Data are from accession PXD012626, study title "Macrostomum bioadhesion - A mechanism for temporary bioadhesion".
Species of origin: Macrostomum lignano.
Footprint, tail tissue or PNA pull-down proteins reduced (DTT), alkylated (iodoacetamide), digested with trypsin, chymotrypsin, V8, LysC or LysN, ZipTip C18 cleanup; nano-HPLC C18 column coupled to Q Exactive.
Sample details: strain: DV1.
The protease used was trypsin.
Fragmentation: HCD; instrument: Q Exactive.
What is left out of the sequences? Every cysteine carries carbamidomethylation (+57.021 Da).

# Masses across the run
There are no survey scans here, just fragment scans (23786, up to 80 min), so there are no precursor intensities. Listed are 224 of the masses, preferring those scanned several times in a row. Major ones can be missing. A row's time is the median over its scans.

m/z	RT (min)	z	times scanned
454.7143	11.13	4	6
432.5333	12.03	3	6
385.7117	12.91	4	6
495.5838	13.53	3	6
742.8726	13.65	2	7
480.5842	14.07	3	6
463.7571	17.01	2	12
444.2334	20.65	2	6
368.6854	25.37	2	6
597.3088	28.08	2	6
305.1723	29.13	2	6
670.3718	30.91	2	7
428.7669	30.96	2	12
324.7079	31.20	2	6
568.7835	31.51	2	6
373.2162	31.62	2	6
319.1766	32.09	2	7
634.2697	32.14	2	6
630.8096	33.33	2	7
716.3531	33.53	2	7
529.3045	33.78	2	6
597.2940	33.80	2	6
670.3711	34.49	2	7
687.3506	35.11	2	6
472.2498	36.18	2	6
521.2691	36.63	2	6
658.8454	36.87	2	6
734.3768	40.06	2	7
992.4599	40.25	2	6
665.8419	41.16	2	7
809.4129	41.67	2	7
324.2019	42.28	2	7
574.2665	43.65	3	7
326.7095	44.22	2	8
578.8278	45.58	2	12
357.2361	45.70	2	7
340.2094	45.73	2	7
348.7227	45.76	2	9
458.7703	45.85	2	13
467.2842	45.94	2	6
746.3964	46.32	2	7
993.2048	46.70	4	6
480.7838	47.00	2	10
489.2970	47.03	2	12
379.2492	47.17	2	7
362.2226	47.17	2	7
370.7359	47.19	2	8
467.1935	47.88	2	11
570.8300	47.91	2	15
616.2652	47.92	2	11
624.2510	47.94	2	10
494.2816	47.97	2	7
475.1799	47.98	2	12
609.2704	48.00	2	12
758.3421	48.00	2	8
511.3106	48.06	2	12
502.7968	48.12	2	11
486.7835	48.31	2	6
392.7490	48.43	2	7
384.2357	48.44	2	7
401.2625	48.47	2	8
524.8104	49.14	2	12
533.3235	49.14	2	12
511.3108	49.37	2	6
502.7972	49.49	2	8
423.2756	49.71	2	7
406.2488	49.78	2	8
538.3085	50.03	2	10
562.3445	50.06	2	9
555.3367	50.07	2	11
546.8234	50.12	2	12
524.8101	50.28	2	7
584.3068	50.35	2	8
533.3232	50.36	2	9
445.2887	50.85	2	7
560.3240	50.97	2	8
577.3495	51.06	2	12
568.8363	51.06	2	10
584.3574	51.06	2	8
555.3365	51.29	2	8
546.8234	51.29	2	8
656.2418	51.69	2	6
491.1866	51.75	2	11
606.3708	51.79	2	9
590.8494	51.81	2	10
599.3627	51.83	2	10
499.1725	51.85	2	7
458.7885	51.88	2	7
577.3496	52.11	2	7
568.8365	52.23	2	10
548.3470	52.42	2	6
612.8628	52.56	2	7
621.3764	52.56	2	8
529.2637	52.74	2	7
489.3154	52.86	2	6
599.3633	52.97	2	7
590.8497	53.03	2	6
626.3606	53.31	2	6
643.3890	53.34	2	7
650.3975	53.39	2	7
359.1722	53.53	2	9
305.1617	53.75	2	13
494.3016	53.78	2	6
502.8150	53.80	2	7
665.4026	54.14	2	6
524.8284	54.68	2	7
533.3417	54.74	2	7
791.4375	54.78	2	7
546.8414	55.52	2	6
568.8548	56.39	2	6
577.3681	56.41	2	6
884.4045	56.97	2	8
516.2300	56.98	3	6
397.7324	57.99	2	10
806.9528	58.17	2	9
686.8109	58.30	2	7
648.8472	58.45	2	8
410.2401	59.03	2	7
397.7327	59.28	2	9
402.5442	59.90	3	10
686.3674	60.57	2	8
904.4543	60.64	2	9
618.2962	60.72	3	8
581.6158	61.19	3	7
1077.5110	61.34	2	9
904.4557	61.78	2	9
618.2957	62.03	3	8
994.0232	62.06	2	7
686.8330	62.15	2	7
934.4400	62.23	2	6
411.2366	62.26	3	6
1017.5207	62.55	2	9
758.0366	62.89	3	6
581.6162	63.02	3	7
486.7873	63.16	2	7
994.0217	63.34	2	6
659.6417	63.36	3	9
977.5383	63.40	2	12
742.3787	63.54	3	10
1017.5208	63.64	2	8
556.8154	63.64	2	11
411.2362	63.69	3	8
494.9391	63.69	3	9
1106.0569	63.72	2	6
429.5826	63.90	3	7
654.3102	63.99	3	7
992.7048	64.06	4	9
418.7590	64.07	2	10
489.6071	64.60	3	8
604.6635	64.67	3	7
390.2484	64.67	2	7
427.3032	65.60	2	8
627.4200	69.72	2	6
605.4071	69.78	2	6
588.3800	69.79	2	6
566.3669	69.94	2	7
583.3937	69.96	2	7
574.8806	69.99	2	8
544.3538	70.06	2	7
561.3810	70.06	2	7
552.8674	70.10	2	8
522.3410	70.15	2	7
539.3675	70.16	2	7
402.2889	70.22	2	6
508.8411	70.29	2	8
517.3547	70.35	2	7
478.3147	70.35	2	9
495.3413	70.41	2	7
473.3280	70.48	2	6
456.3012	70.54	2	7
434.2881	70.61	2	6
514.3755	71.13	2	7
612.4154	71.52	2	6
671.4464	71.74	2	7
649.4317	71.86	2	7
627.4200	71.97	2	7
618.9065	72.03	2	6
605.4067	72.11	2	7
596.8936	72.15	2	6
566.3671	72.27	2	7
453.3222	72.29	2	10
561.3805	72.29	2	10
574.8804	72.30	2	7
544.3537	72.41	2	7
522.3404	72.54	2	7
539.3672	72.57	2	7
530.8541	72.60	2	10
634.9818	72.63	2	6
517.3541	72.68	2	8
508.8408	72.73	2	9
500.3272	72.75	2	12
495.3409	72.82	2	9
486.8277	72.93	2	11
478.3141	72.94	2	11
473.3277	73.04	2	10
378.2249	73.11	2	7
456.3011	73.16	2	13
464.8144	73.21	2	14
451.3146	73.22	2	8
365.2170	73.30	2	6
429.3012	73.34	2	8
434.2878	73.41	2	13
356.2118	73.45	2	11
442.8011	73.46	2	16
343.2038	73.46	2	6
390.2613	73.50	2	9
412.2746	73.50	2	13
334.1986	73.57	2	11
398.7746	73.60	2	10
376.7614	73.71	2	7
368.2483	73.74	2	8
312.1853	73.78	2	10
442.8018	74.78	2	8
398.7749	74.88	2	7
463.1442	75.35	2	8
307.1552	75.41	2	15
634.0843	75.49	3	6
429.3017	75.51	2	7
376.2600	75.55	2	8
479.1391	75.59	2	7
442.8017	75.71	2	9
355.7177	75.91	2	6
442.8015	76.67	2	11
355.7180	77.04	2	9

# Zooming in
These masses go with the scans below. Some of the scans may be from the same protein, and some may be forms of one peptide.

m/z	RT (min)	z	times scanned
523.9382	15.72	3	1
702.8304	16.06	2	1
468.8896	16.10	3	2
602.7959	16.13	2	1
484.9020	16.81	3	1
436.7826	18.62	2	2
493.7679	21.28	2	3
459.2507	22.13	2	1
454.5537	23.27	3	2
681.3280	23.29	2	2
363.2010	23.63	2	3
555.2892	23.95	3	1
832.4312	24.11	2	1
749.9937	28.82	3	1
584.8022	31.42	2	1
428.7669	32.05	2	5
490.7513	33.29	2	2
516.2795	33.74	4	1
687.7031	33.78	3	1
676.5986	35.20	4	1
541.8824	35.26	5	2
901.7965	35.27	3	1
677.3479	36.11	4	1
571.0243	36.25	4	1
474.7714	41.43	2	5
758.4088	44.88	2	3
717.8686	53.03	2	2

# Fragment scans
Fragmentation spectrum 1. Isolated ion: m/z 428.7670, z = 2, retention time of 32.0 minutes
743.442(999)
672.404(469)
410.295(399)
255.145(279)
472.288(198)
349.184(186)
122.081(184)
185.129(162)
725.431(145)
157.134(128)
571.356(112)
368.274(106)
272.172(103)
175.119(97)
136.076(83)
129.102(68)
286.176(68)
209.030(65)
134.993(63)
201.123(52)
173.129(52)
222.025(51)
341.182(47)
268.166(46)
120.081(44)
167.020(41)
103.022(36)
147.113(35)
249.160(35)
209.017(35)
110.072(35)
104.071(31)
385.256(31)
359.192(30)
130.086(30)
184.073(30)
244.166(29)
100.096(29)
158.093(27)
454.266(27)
Assignments: no ion series assigned
Suggested sequence: not identified

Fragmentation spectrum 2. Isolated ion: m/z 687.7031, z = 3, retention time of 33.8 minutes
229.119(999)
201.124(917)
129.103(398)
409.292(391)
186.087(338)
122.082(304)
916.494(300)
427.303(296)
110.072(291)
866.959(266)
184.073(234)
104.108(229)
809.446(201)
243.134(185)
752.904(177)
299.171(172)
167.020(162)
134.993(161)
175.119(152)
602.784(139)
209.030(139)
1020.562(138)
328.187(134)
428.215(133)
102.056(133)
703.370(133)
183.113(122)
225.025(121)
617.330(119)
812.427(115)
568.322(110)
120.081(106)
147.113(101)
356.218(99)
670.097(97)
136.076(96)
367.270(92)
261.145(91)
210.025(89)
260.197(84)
Assignments: {"y1 +K": 147.113, "y2 +L": 260.197, "y5 +NGH": 568.322, "y9": 1020.562, "y12++ +NRD": 703.370, "y13++ +V": 752.904, "y14++ +L": 809.446, "y15++ +D": 866.959, "y16++ +V": 916.494, "b2 +VE": 229.119, "b3 +V": 328.187, "y1-H2O": 129.103, "a2": 201.124, "Imm-E": 102.056, "Imm-H": 110.072}
Suggested sequence: VEVDLVNRDPNQLNGHLK isolated at M+1 - confident
Protein: Poly [ADP-ribose] polymerase (A0A1I8JBI9)

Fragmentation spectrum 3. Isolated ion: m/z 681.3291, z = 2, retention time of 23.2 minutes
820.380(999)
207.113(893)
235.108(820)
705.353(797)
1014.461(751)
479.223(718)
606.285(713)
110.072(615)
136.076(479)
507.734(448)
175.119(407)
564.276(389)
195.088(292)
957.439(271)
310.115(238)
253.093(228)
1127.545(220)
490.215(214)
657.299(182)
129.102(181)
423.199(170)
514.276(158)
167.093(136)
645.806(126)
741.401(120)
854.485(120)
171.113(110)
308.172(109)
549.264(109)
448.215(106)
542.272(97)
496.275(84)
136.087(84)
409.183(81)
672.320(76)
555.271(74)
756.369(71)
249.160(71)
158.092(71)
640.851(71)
Assignments: {"y1 +R": 175.119, "y4 +SGE": 448.215, "y5 +T": 549.264, "y6 +G": 606.285, "y7 +V": 705.353, "y8 +D": 820.380, "y9 +H": 957.439, "y9++": 479.223, "y10 +G": 1014.461, "y10++": 507.734, "y11 +L": 1127.545, "y11++": 564.276, "y12++ +Y": 645.806, "b2 +AY": 235.108, "b5 +LGH": 542.272, "b6 +D": 657.299, "b7 +V": 756.369, "y1-NH3": 158.092, "y11-H2O++": 555.271, "a2": 207.113, "a5": 514.276, "parent-H2O++": 672.320, "int(GH-CO)": 167.093, "int(LG)": 171.113, "int(GH)": 195.088, "int(HD)": 253.093, "int(LGH)": 308.172, "int(GHD)": 310.115, "int(GHDV)": 409.183, "int(LGHD)": 423.199, "Imm-H": 110.072, "Imm-Y": 136.076}
Suggested sequence: AYLGHDVGTSGER - confident
Protein: H15 domain-containing protein (A0A1I8G187)

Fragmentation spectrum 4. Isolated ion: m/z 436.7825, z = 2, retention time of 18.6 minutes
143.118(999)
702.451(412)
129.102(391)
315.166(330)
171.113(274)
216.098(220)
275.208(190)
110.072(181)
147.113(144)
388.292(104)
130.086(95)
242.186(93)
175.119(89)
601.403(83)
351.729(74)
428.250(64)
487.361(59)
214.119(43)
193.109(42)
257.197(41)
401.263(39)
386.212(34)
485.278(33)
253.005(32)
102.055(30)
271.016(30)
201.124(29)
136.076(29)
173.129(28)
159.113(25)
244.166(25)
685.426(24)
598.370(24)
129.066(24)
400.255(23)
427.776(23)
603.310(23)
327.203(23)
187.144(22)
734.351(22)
Assignments: {"y1 +K": 147.113, "y2 +K": 275.208, "y3 +I": 388.292, "y4 +V": 487.361, "y5 +N": 601.403, "y6 +T": 702.451, "y6++": 351.729, "y7++ +V": 401.263, "b2 +AV": 171.113, "y1-H2O": 129.102, "y1-NH3": 130.086, "y2-H2O": 257.197, "y6-NH3": 685.426, "a2": 143.118, "a3": 244.166, "parent-H2O++": 427.776, "int(VT-CO)": 173.129, "int(VT)": 201.124, "int(NV)": 214.119, "int(TN)": 216.098, "int(IK)": 242.186, "int(VTN)": 315.166, "int(NVI)": 327.203, "int(TNVI)": 428.250}
Suggested sequence: AVTNVIKK - confident
Protein: H15 domain-containing protein (A0A1I8G187)

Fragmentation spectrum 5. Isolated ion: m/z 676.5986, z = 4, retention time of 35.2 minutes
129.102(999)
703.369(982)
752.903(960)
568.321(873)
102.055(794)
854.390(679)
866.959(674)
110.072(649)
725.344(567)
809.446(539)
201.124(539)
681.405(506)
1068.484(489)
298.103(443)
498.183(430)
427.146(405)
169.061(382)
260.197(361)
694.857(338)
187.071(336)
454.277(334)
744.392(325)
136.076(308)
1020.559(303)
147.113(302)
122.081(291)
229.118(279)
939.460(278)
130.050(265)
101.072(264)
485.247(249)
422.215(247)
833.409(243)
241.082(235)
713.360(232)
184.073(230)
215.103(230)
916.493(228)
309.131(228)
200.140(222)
Assignments: {"y1 +K": 147.113, "y2 +L": 260.197, "y4 +GH": 454.277, "y5 +N": 568.321, "y6 +L": 681.405, "y9 +PNQ": 1020.559, "y12++ +NRD": 703.369, "y13++ +V": 752.903, "y14++ +L": 809.446, "y15++ +D": 866.959, "y16++ +V": 916.493, "b2 +EG": 187.071, "y1-H2O": 129.102, "y12-NH3++": 694.857, "y13-NH3++": 744.392, "b2-H2O": 169.061, "b3-H2O": 298.103, "b4-H2O": 427.146, "b5-H2O": 498.183, "b7-H2O": 725.344, "b8-H2O": 854.390, "b10-H2O": 1068.484, "b15-H2O++": 833.409, "a1": 102.055, "int(AK)": 200.140, "int(VE-CO)": 201.124, "int(VD)": 215.103, "int(VE)": 229.118, "int(NGH)": 309.131, "int(LNGH)": 422.215, "int(VNRD)": 485.247, "Imm-Q": 101.072, "Imm-H": 110.072}
Suggested sequence: EGEEAKVEVDLVNRDPNQLNGHLK - confident
Protein: Poly [ADP-ribose] polymerase (A0A1I8JBI9)

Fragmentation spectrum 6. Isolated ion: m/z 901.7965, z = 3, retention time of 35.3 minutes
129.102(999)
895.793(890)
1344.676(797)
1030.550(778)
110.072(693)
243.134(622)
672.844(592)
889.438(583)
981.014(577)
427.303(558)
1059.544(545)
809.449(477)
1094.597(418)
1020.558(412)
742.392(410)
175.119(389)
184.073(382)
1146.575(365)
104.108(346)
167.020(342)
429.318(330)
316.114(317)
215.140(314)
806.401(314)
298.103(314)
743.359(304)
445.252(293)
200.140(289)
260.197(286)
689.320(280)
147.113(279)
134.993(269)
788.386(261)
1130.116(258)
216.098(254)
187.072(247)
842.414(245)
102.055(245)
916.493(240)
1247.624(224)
The same neutral mass as scan 5, in a different charge state and at about the same time. The peaks in common include that scan's b2, y1, y2, y9 and y16++.
Assignments: {"y1 +K": 147.113, "y2 +L": 260.197, "y9": 1020.558, "y16++": 916.493, "y17++ +E": 981.014, "y18++ +V": 1030.550, "y19++ +K": 1094.597, "y20++ +A": 1130.116, "b2 +EG": 187.072, "b3 +E": 316.114, "b7": 743.359, "b15++": 842.414, "y1-H2O": 129.102, "b3-H2O": 298.103, "a1": 102.055, "parent-H2O+++": 895.793, "int(AK)": 200.140, "Imm-H": 110.072}
Suggested sequence: EGEEAKVEVDLVNRDPNQLNGHLK - probable
Protein: Poly [ADP-ribose] polymerase (A0A1I8JBI9)
Further peaks fit a co-eluting peptide: LETNPTSGLTVEDAAQR/2 at m/z 901.45, with y1 175.119, b2 243.134, y4 445.252, y6 689.320, y7 788.386, y8 889.438, y10 1059.544, y11 1146.575, y12 1247.624, y13 1344.676

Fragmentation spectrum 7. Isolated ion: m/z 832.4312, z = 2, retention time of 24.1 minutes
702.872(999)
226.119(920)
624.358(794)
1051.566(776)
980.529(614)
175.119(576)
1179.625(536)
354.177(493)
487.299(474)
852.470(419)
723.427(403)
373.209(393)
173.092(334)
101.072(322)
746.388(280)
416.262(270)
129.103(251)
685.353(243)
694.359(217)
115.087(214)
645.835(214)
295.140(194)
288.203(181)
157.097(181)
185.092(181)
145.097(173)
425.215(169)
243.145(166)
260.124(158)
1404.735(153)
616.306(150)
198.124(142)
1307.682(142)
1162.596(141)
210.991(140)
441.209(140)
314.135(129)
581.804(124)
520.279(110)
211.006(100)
Assignments: {"y1 +R": 175.119, "y2 +L": 288.203, "y3 +Q": 416.262, "y4 +A": 487.299, "y5 +H": 624.358, "y6 +V": 723.427, "y7 +E": 852.470, "y8 +Q": 980.529, "y9 +A": 1051.566, "y10 +Q": 1179.625, "y11 +Q": 1307.682, "y12 +P": 1404.735, "y12++": 702.872, "y13++ +S": 746.388, "b2 +TA": 173.092, "b3 +S": 260.124, "y10-NH3": 1162.596, "y10-NH3++": 581.804, "y11-NH3++": 645.835, "y12-NH3++": 694.359, "a2": 145.097, "int(SP-CO)": 157.097, "int(SP)": 185.092, "int(PQ-CO)": 198.124, "int(PQ)": 226.119, "int(PQQ)": 354.177, "int(PQQA)": 425.215, "int(SPQQ)": 441.209, "Imm-Q": 101.072}
Suggested sequence: TASPQQAQEVHAQLR - confident
Protein: Triosephosphate isomerase (A0A1I8GTQ0)

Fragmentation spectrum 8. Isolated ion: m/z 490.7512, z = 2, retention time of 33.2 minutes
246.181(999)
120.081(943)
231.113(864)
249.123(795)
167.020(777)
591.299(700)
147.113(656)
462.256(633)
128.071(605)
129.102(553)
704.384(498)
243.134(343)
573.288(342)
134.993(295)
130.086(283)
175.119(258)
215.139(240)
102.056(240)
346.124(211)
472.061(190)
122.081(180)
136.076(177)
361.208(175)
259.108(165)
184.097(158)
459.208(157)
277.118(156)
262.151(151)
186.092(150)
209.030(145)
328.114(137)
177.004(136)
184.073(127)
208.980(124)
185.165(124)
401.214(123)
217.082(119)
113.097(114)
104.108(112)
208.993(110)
Assignments: {"y1 +K": 147.113, "y2 +V": 246.181, "y3 +D": 361.208, "y4 +T": 462.256, "y5 +E": 591.299, "y6 +L": 704.384, "b2 +EF": 277.118, "y1-H2O": 129.102, "y1-NH3": 130.086, "y5-H2O": 573.288, "b2-H2O": 259.108, "a1": 102.056, "a2": 249.123, "int(LE-CO)": 215.139, "int(TD)": 217.082, "int(LE)": 243.134, "int(ETD-H2O)": 328.114, "int(ETD)": 346.124, "int(LETD)": 459.208, "Imm-F": 120.081}
Suggested sequence: EFLETDVK - confident
Protein: BAR domain-containing protein (A0A1I8H145)

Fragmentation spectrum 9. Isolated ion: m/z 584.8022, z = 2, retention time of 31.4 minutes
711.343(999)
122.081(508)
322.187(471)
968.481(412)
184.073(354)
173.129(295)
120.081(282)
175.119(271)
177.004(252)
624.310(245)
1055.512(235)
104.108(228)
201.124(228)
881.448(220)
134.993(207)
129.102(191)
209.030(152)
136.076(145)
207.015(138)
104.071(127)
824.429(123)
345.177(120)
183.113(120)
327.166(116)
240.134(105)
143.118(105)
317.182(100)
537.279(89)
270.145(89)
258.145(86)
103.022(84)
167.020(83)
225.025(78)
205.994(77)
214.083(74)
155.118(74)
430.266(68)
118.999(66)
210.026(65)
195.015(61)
Assignments: {"y1 +R": 175.119, "y4 +TFN": 537.279, "y5 +S": 624.310, "y6 +S": 711.343, "y7 +I": 824.429, "y8 +G": 881.448, "y9 +S": 968.481, "y10 +S": 1055.512, "b2 +LS": 201.124, "b4 +SG": 345.177, "b2-H2O": 183.113, "b3-H2O": 270.145, "b4-H2O": 327.166, "a2": 173.129, "a4": 317.182, "int(SGI-H2O)": 240.134, "int(SGI)": 258.145, "Imm-F": 120.081}
Suggested sequence: LSSGISSTFNR - confident
Protein: BAR domain-containing protein (A0A1I8H145)

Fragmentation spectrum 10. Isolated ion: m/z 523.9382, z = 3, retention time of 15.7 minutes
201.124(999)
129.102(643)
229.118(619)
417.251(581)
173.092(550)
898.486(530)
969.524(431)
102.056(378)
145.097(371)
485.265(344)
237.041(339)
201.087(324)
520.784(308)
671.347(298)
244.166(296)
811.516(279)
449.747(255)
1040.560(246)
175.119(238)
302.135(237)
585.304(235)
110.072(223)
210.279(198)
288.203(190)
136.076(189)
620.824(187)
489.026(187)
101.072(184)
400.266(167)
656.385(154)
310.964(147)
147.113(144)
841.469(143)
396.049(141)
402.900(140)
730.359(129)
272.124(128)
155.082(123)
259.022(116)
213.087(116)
Assignments: {"y1 +K": 147.113, "y2 +P": 244.166, "y3 +R": 400.266, "y5 +QQ": 656.385, "y7 +GQ": 841.469, "y8 +G": 898.486, "y8++": 449.747, "y9 +A": 969.524, "y9++": 485.265, "y10 +A": 1040.560, "y10++": 520.784, "y11++ +E": 585.304, "y12++ +A": 620.824, "y13++ +T": 671.347, "b2 +VE": 229.118, "y1-H2O": 129.102, "a2": 201.124, "int(TA-CO)": 145.097, "int(TA-H2O)": 155.082, "int(TA)": 173.092, "int(AE)": 201.087, "int(AEA)": 272.124, "int(ETA)": 302.135, "Imm-Q": 101.072, "Imm-E": 102.056}
Suggested sequence: VETAEAAGGQQQRPK - confident
Protein: Wiskott-Aldrich syndrome protein family member (BOX15_Mlig013125g1, A0A267F425)

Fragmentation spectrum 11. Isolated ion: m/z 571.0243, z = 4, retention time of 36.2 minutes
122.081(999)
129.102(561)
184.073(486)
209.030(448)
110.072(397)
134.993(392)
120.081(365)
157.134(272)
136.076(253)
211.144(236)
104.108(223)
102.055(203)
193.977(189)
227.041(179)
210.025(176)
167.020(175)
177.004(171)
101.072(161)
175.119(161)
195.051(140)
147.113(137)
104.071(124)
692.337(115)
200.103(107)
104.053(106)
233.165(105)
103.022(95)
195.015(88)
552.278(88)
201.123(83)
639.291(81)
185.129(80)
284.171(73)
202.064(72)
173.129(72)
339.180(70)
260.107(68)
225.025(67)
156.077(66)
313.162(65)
Assignments: {"y1 +K": 147.113, "y2 +H": 284.171, "y10++": 639.291, "b2 +AL": 185.129, "y1-H2O": 129.102, "a2": 157.134, "Imm-Q": 101.072, "Imm-E": 102.055, "Imm-M": 104.053, "Imm-H": 110.072, "Imm-F": 120.081, "Imm-Y": 136.076}
Suggested sequence: ALKDFTEAQMQYHAESFHK - possible
Protein: BAR domain-containing protein (A0A1I8H145), if the peptide is right

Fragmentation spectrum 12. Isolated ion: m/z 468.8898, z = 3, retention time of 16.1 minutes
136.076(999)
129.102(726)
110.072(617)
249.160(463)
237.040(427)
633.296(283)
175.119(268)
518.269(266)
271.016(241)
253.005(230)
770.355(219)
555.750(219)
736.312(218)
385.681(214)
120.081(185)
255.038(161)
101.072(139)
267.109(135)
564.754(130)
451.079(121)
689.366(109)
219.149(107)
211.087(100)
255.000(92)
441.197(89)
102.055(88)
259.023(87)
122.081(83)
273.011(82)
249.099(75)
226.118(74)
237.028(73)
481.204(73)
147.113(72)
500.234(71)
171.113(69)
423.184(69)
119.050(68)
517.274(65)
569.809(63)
Assignments: {"y1 +R": 175.119, "y5": 518.269, "y6 +D": 633.296, "y7 +H": 770.355, "y7++": 385.681, "y9++ +TQ": 500.234, "y10++ +E": 564.754, "y8-NH3++": 441.197, "y10-H2O++": 555.750, "a2": 249.160, "Imm-Q": 101.072, "Imm-E": 102.055, "Imm-H": 110.072, "Imm-Y": 136.076}
Suggested sequence: YIETQHDGSQAR - confident
Protein: Protein transport protein SEC23 (BOX15_Mlig001228g11, A0A267G400)

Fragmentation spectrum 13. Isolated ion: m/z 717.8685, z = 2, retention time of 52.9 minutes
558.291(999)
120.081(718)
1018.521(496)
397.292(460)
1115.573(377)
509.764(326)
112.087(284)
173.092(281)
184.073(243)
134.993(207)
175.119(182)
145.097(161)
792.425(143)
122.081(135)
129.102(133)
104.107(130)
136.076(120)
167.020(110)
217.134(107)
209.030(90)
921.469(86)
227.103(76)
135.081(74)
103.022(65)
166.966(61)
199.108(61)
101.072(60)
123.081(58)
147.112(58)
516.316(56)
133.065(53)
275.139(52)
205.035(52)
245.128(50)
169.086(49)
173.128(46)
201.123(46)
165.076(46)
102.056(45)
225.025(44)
Assignments: {"y1 +R": 175.119, "y4 +ELV": 516.316, "y6 +FE": 792.425, "y7 +E": 921.469, "y8 +P": 1018.521, "y8++": 509.764, "y9 +P": 1115.573, "y9++": 558.291, "b2 +TA": 173.092, "a2": 145.097, "int(PE-CO)": 199.108, "int(FP-CO)": 217.134, "int(PE)": 227.103, "int(FP)": 245.128, "Imm-E": 102.056, "Imm-R-NH3": 112.087, "Imm-F": 120.081}
Suggested sequence: TAFPPEFEELVR - confident
Protein: BAR domain-containing protein (A0A1I8H145)

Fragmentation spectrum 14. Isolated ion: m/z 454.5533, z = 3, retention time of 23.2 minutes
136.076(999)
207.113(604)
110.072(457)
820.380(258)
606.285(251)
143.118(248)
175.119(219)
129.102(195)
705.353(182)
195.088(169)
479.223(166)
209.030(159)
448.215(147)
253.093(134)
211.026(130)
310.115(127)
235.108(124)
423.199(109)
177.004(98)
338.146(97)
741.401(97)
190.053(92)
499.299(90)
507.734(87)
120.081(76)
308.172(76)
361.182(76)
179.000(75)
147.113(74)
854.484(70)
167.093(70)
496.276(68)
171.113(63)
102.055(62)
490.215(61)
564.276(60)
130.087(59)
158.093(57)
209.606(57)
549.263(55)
Same neutral mass as scan 3, at another charge and at about the same time. Shared peaks include that scan's y4, y5, y6, y7, y8, y9++, y10++ and y11++.
Assignments: {"y1 +R": 175.119, "y3 +GE": 361.182, "y4 +S": 448.215, "y5 +T": 549.263, "y6 +G": 606.285, "y7 +V": 705.353, "y8 +D": 820.380, "y9++ +H": 479.223, "y10++ +G": 507.734, "y11++ +L": 564.276, "b2 +AY": 235.108, "y1-NH3": 158.093, "a2": 207.113, "int(LG-CO)": 143.118, "int(GH-CO)": 167.093, "int(LG)": 171.113, "int(GH)": 195.088, "int(HD)": 253.093, "int(LGH)": 308.172, "int(GHD)": 310.115, "int(LGHD)": 423.199, "Imm-E": 102.055, "Imm-H": 110.072, "Imm-Y": 136.076}
Suggested sequence: AYLGHDVGTSGER - confident
Protein: H15 domain-containing protein (A0A1I8G187)

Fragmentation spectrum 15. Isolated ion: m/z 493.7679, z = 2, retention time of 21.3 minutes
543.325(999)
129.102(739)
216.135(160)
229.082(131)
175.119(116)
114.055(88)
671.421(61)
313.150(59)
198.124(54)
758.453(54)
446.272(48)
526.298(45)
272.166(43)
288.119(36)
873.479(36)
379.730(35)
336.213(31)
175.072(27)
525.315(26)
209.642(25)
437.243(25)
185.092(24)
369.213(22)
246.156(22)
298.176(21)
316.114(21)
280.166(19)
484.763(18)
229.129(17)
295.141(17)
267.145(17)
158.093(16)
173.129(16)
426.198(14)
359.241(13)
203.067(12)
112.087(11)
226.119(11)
Assignments: {"y1 +R": 175.119, "y2 +A": 246.156, "y3 +I": 359.241, "y4 +S": 446.272, "y5 +P": 543.325, "y5++": 272.166, "y6 +K": 671.421, "y6++": 336.213, "y7 +S": 758.453, "y7++": 379.730, "y8 +D": 873.479, "y8++": 437.243, "b1 +(ac)-A": 114.055, "b2 +D": 229.082, "b3 +S": 316.114, "y1-NH3": 158.093, "y2-NH3": 229.129, "y5-H2O": 525.315, "y5-NH3": 526.298, "b4-H2O": 426.198, "a3": 288.119, "parent-H2O++": 484.763, "int(DS-CO)": 175.072, "int(PS)": 185.092, "int(SK-H2O)": 198.124, "int(DS)": 203.067, "int(SK)": 216.135, "int(PSI-H2O)": 280.166, "int(PSI)": 298.176, "int(PSIA)": 369.213, "Imm-R-NH3": 112.087}
Suggested sequence: (ac)-ADSKPSIAR - confident
Protein: H15 domain-containing protein (A0A1I8G187)

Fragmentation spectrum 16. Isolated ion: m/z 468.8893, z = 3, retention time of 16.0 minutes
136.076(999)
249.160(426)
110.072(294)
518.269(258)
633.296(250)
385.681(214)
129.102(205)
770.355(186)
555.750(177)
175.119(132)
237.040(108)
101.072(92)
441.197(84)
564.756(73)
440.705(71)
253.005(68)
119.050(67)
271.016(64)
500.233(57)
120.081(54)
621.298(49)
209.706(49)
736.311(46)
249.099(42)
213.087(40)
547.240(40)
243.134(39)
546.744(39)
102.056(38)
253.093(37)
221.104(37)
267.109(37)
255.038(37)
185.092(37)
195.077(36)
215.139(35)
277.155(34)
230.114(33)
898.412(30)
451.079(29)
Same precursor as scan 12 and at about the same time. The peaks in common include that scan's y1, y5, y6, y7, y7++, y9++ and y10++.
Assignments: {"y1 +R": 175.119, "y5": 518.269, "y6 +D": 633.296, "y7 +H": 770.355, "y7++": 385.681, "y8 +Q": 898.412, "y9++ +T": 500.233, "y10++ +E": 564.756, "y11++ +I": 621.298, "b2 +YI": 277.155, "y8-H2O++": 440.705, "y8-NH3++": 441.197, "y10-H2O++": 555.750, "a2": 249.160, "int(IE-CO)": 215.139, "int(TQ)": 230.114, "int(IE)": 243.134, "int(HD)": 253.093, "Imm-Q": 101.072, "Imm-E": 102.056, "Imm-H": 110.072, "Imm-Y": 136.076}
Suggested sequence: YIETQHDGSQAR - confident
Protein: Protein transport protein SEC23 (BOX15_Mlig001228g11, A0A267G400)

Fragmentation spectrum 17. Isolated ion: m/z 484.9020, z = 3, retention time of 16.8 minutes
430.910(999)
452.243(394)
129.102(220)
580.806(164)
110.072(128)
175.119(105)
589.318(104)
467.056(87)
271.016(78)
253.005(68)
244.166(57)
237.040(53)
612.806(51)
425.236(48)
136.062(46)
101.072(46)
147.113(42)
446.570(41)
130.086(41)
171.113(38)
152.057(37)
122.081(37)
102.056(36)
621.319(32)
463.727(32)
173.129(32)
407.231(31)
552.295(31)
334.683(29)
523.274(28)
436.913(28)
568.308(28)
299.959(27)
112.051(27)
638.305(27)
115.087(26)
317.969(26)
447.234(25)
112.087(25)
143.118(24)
Assignments: no ion series assigned
Suggested sequence: unidentified

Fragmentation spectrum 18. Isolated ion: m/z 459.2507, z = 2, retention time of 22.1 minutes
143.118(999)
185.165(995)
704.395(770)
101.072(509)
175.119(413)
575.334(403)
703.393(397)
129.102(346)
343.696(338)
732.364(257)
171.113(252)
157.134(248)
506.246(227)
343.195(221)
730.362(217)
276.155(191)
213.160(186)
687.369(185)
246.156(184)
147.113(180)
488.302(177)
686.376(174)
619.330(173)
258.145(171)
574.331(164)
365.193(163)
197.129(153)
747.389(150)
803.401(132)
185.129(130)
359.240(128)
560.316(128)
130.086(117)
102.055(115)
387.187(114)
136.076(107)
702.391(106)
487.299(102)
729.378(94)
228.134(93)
Assignments: {"y1 +K": 147.113, "y2 +E": 276.155, "y4 +TE": 506.246, "y5 +L": 619.330, "y6 +Q": 747.389, "b2 +AV": 171.113, "y1-H2O": 129.102, "y1-NH3": 130.086, "y2-H2O": 258.145, "y3-H2O": 387.187, "y6-H2O": 729.378, "y6-NH3": 730.362, "y6-H2O++": 365.193, "a2": 143.118, "int(QLT)": 343.195, "Imm-Q": 101.072, "Imm-E": 102.055}
Suggested sequence: AVQLTEEK - probable
Protein: BAR domain-containing protein (A0A1I8H145)
Further peaks fit a co-eluting peptide: LVQSGAIAR/2 at m/z 457.78, with y1 175.119, b2 213.160, y2 246.156, y3 359.240, y5 487.299, y6 574.331, y7 702.391

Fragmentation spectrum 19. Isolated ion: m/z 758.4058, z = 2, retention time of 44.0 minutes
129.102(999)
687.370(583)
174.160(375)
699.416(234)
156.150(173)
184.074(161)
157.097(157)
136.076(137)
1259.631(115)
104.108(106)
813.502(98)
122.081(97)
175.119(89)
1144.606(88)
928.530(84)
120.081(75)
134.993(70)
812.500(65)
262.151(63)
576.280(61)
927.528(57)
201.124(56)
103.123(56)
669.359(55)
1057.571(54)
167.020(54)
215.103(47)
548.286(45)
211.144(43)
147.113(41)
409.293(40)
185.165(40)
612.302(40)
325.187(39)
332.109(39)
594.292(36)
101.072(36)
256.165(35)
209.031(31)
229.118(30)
Assignments: no ion series assigned
Suggested sequence: unassigned

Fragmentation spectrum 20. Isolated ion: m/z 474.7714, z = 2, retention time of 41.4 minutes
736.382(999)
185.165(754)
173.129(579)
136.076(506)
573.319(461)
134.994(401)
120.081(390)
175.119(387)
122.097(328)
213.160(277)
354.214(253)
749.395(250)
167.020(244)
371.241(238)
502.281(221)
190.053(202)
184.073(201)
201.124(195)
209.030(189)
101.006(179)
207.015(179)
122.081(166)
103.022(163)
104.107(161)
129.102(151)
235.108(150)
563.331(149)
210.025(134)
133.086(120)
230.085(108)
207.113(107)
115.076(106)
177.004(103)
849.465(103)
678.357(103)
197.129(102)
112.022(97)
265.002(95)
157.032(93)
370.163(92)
Assignments: no ion series assigned
Suggested sequence: no reliable match

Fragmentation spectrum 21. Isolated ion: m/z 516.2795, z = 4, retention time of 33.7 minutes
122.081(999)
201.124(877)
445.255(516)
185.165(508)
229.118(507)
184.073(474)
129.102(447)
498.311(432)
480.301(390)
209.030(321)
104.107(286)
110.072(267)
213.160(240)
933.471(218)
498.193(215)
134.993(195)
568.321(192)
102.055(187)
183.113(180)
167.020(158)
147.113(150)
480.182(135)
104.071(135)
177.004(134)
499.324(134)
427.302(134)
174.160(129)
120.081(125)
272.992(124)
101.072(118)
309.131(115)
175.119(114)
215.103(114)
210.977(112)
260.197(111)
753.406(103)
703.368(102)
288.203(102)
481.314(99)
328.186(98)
Assignments: {"y1 +K": 147.113, "y2 +L": 260.197, "y5 +NGH": 568.321, "y12++": 703.368, "b2 +VE": 229.118, "b3 +V": 328.186, "y1-H2O": 129.102, "a2": 201.124, "int(NGH)": 309.131, "Imm-Q": 101.072, "Imm-E": 102.055, "Imm-H": 110.072}
Suggested sequence: VEVDLVNRDPNQLNGHLK isolated at M+2 - probable
Protein: Poly [ADP-ribose] polymerase (A0A1I8JBI9)

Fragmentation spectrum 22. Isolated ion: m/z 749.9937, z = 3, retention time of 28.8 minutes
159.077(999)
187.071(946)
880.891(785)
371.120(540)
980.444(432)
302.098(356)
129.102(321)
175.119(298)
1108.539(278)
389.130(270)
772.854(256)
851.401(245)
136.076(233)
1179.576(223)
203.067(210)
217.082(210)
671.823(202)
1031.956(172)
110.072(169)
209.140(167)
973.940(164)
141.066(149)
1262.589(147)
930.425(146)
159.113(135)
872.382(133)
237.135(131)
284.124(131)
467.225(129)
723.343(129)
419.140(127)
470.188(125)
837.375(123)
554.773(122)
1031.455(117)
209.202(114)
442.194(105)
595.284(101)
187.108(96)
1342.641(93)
Assignments: {"y1 +R": 175.119, "y3 +YE": 467.225, "y4 +Q": 595.284, "y5 +Q": 723.343, "y6 +Q": 851.401, "y7 +E": 980.444, "y8 +K": 1108.539, "y8++": 554.773, "y9 +A": 1179.576, "y10 +Y": 1342.641, "y10++": 671.823, "y12++ +SD": 772.854, "y13++ +E": 837.375, "y14++ +S": 880.891, "y15++ +V": 930.425, "y16++ +S": 973.940, "y17++ +D": 1031.455, "b2 +DA": 187.071, "b3 +D": 302.098, "b4 +S": 389.130, "y14-NH3++": 872.382, "b4-H2O": 371.120, "b5-H2O": 470.188, "a2": 159.077, "int(SV-CO)": 159.113, "int(SV)": 187.108, "int(DS)": 203.067, "int(SE)": 217.082, "int(SESD)": 419.140, "Imm-Y": 136.076, "y17++ isotope": 1031.956}
Suggested sequence: DADSVSESDYAKEQQQYER - confident
Protein: BAR domain-containing protein (A0A1I8H145)

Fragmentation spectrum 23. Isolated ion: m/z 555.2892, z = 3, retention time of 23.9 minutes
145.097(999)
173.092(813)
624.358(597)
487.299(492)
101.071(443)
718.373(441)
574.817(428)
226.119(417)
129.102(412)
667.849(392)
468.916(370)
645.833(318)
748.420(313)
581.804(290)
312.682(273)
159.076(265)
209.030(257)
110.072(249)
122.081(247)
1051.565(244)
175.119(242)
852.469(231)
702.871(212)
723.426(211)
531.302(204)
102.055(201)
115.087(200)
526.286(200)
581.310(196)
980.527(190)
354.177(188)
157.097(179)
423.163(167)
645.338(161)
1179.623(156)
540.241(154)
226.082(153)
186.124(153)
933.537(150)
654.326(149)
The same neutral mass as scan 7, in a different charge state and at about the same time. Recurring here: scan 7's y4, y5, y6, y7, y8, y9, y10 and y12++.
Assignments: {"y1 +R": 175.119, "y4 +AQL": 487.299, "y5 +H": 624.358, "y5++": 312.682, "y6 +V": 723.426, "y7 +E": 852.469, "y8 +Q": 980.527, "y9 +A": 1051.565, "y9++": 526.286, "y10 +Q": 1179.623, "y12++ +PQ": 702.871, "y12+++": 468.916, "b2 +TA": 173.092, "y10-H2O++": 581.310, "y10-NH3++": 581.804, "y11-H2O++": 645.338, "y11-NH3++": 645.833, "a2": 145.097, "int(AS)": 159.076, "int(PQ)": 226.119, "int(PQQ)": 354.177, "Imm-Q": 101.071, "Imm-E": 102.055, "Imm-H": 110.072}
Suggested sequence: TASPQQAQEVHAQLR - confident
Protein: Triosephosphate isomerase (A0A1I8GTQ0)

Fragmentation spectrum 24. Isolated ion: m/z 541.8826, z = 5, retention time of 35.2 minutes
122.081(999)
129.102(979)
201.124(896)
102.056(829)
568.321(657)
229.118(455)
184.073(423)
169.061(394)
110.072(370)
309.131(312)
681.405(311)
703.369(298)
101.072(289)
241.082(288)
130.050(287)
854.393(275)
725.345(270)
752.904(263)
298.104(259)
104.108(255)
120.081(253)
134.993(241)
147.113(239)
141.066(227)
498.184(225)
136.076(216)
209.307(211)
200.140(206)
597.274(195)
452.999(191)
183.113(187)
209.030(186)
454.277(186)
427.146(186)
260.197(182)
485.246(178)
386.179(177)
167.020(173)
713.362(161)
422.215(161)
Assignments: {"y1 +K": 147.113, "y2 +L": 260.197, "y4 +GH": 454.277, "y5 +N": 568.321, "y6 +L": 681.405, "y12++": 703.369, "y13++ +V": 752.904, "y1-H2O": 129.102, "b2-H2O": 169.061, "b3-H2O": 298.104, "b4-H2O": 427.146, "b5-H2O": 498.184, "b7-H2O": 725.345, "b8-H2O": 854.393, "a1": 102.056, "int(NGH)": 309.131, "int(NRD)": 386.179, "int(LNGH)": 422.215, "int(VNRD)": 485.246, "Imm-Q": 101.072, "Imm-H": 110.072}
Suggested sequence: EGEEAKVEVDLVNRDPNQLNGHLK isolated at M+2 - probable
Protein: Poly [ADP-ribose] polymerase (A0A1I8JBI9)

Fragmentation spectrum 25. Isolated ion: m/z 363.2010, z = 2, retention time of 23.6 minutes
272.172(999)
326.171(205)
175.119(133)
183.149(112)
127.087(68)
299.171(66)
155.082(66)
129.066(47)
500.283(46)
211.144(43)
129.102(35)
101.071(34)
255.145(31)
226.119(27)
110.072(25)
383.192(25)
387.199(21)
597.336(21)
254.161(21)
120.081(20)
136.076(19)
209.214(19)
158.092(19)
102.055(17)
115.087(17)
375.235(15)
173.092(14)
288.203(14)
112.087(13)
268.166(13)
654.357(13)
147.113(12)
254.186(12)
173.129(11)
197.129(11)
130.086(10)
Assignments: {"y1 +R": 175.119, "y2 +P": 272.172, "y3 +D": 387.199, "y4 +L": 500.283, "y5 +P": 597.336, "y5++": 299.171, "y6 +G": 654.357, "b2 +AG": 129.066, "b3 +P": 226.119, "y1-NH3": 158.092, "y2-H2O": 254.161, "y2-NH3": 255.145, "a2": 101.071, "int(GP-CO)": 127.087, "int(GP)": 155.082, "int(PL-CO)": 183.149, "int(PL)": 211.144, "int(GPL)": 268.166, "int(PLD)": 326.171, "int(GPLD)": 383.192, "Imm-R-NH3": 112.087}
Suggested sequence: AGPLDPR - confident
Protein: Triosephosphate isomerase (A0A1I8GTQ0)

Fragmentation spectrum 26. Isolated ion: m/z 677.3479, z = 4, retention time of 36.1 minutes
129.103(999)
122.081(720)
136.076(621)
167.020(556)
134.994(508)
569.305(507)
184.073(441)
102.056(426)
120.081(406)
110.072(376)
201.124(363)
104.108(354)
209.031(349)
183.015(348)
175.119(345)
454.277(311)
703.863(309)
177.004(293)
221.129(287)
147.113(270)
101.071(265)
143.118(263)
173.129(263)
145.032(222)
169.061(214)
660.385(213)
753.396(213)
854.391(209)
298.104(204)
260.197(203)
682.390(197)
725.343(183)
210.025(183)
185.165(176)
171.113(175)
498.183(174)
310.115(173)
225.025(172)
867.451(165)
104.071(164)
Assignments: {"y1 +K": 147.113, "y2 +L": 260.197, "y4 +GH": 454.277, "y5 +N(deam)": 569.305, "y6 +L": 682.390, "y12++": 703.863, "y13++ +V": 753.396, "y15++ +DL": 867.451, "y1-H2O": 129.103, "b2-H2O": 169.061, "b3-H2O": 298.104, "b5-H2O": 498.183, "b7-H2O": 725.343, "b8-H2O": 854.391, "a1": 102.056, "int(N(deam)GH)": 310.115, "Imm-Q": 101.071, "Imm-H": 110.072}
Suggested sequence: EGEEAKVEVDLVNRDPNQLN(deam)GHLK isolated at M+2 - probable
Protein: Poly [ADP-ribose] polymerase (A0A1I8JBI9)

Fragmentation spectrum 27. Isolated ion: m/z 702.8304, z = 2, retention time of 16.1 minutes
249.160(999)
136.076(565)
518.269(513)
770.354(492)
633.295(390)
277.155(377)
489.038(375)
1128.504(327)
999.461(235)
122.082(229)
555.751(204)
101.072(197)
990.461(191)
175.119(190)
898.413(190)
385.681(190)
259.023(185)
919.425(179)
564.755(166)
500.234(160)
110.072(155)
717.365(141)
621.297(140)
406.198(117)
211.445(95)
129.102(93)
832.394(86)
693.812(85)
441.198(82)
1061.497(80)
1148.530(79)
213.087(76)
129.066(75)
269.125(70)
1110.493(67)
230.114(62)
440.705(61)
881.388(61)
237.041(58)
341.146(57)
Same neutral mass as scan 16, at another charge and at about the same time. The peaks in common include scan 16's y5, y6, y7, y7++, y8, y9++, y10++ and y11++.
Assignments: {"y1 +R": 175.119, "y5": 518.269, "y6 +D": 633.295, "y7 +H": 770.354, "y7++": 385.681, "y8 +Q": 898.413, "y9 +T": 999.461, "y9++": 500.234, "y10 +E": 1128.504, "y10++": 564.755, "y11++ +I": 621.297, "b2 +YI": 277.155, "b3 +E": 406.198, "y8-NH3": 881.388, "y8-H2O++": 440.705, "y8-NH3++": 441.198, "y10-H2O": 1110.493, "y10-H2O++": 555.751, "a2": 249.160, "int(TQ)": 230.114, "Imm-Q": 101.072, "Imm-H": 110.072, "Imm-Y": 136.076}
Suggested sequence: YIETQHDGSQAR - confident
Protein: Protein transport protein SEC23 (BOX15_Mlig001228g11, A0A267G400)

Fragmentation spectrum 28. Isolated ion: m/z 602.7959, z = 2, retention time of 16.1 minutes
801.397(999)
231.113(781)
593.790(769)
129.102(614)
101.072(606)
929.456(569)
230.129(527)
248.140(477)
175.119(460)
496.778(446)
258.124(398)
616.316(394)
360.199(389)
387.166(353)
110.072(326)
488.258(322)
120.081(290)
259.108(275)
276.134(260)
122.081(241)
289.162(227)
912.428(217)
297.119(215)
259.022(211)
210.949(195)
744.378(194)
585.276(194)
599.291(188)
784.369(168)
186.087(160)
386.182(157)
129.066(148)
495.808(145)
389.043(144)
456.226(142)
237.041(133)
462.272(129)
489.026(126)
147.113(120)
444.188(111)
Assignments: {"y1 +R": 175.119, "y2 +N": 289.162, "y3 +A": 360.199, "y4 +Q": 488.258, "y5 +Q": 616.316, "y6 +Q": 744.378, "y7 +G": 801.397, "y8 +Q": 929.456, "b2 +QF": 276.134, "y5-NH3": 599.291, "y7-NH3": 784.369, "y8-NH3": 912.428, "b2-H2O": 258.124, "b2-NH3": 259.108, "b3-H2O": 386.182, "b3-NH3": 387.166, "b4-NH3": 444.188, "a1": 101.072, "a2": 248.140, "parent-H2O++": 593.790, "int(QG)": 186.087, "Imm-F": 120.081}
Suggested sequence: QFQGQQQANR - confident
Protein: Eukaryotic translation initiation factor 3 subunit C (A0A1I8GSS6)

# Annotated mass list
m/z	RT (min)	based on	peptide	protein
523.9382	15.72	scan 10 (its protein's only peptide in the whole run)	VETAEAAGGQQQRPK	Wiskott-Aldrich syndrome protein family member (A0A267F425) (rests on one peptide)
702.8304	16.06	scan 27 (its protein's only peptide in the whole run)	YIETQHDGSQAR	Protein transport protein SEC23 (A0A267G400) (rests on one peptide)
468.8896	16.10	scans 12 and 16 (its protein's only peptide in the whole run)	YIETQHDGSQAR	Protein transport protein SEC23 (A0A267G400) (rests on one peptide)
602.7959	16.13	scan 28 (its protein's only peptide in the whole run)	QFQGQQQANR	Eukaryotic translation initiation factor 3 subunit C (A0A1I8GSS6) (rests on one peptide)
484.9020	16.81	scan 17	unknown	-
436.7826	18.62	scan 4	AVTNVIKK	H15 domain-containing protein (A0A1I8G187)
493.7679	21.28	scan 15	(ac)-ADSKPSIAR	H15 domain-containing protein (A0A1I8G187)
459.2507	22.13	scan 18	AVQLTEEK	BAR domain-containing protein (A0A1I8H145)
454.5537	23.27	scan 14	AYLGHDVGTSGER	H15 domain-containing protein (A0A1I8G187)
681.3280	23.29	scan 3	AYLGHDVGTSGER	H15 domain-containing protein (A0A1I8G187)
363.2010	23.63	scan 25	AGPLDPR	Triosephosphate isomerase (A0A1I8GTQ0)
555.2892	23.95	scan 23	TASPQQAQEVHAQLR	Triosephosphate isomerase (A0A1I8GTQ0)
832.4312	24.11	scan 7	TASPQQAQEVHAQLR	Triosephosphate isomerase (A0A1I8GTQ0)
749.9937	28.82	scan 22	DADSVSESDYAKEQQQYER	BAR domain-containing protein (A0A1I8H145)
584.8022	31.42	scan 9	LSSGISSTFNR	BAR domain-containing protein (A0A1I8H145)
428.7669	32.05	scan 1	unknown	-
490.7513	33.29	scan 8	EFLETDVK	BAR domain-containing protein (A0A1I8H145)
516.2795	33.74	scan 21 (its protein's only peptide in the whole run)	VEVDLVNRDPNQLNGHLK isolated at M+2	Poly [ADP-ribose] polymerase (A0A1I8JBI9) (rests on one peptide)
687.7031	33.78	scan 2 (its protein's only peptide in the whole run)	VEVDLVNRDPNQLNGHLK isolated at M+1	Poly [ADP-ribose] polymerase (A0A1I8JBI9) (rests on one peptide)
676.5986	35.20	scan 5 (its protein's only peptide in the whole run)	EGEEAKVEVDLVNRDPNQLNGHLK	Poly [ADP-ribose] polymerase (A0A1I8JBI9) (rests on one peptide)
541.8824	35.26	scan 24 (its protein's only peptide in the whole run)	EGEEAKVEVDLVNRDPNQLNGHLK isolated at M+2	Poly [ADP-ribose] polymerase (A0A1I8JBI9) (rests on one peptide)
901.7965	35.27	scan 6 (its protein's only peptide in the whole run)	EGEEAKVEVDLVNRDPNQLNGHLK	Poly [ADP-ribose] polymerase (A0A1I8JBI9) (rests on one peptide)
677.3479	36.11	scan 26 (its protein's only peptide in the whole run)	EGEEAKVEVDLVNRDPNQLN(deam)GHLK isolated at M+2	Poly [ADP-ribose] polymerase (A0A1I8JBI9) (rests on one peptide)
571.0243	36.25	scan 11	ALKDFTEAQMQYHAESFHK (uncertain)	BAR domain-containing protein (A0A1I8H145), if the peptide is right
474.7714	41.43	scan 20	unknown	-
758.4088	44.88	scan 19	unknown	-
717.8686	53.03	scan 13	TAFPPEFEELVR	BAR domain-containing protein (A0A1I8H145)

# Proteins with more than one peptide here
- Scans 2, 5, 6, 21, 24 and 26: 2 peptides of Poly [ADP-ribose] polymerase (A0A1I8JBI9). These scans cover residues 946-969 of its 2508 residues.
- Scans 3, 4, 14 and 15: 3 peptides of H15 domain-containing protein (A0A1I8G187). These scans cover residues 2-10, 37-44 and 62-74 of its 113 residues.
- Scans 7, 23 and 25: 2 peptides of Triosephosphate isomerase (A0A1I8GTQ0). These scans cover residues 38-44 and 187-201 of its 260 residues.
- Scans 8, 9, 13, 18 and 22: 5 peptides of BAR domain-containing protein (A0A1I8H145). These scans cover residues 6-24, 31-42, 144-151 and 179-197 of its 248 residues. Scan 11 may belong here too.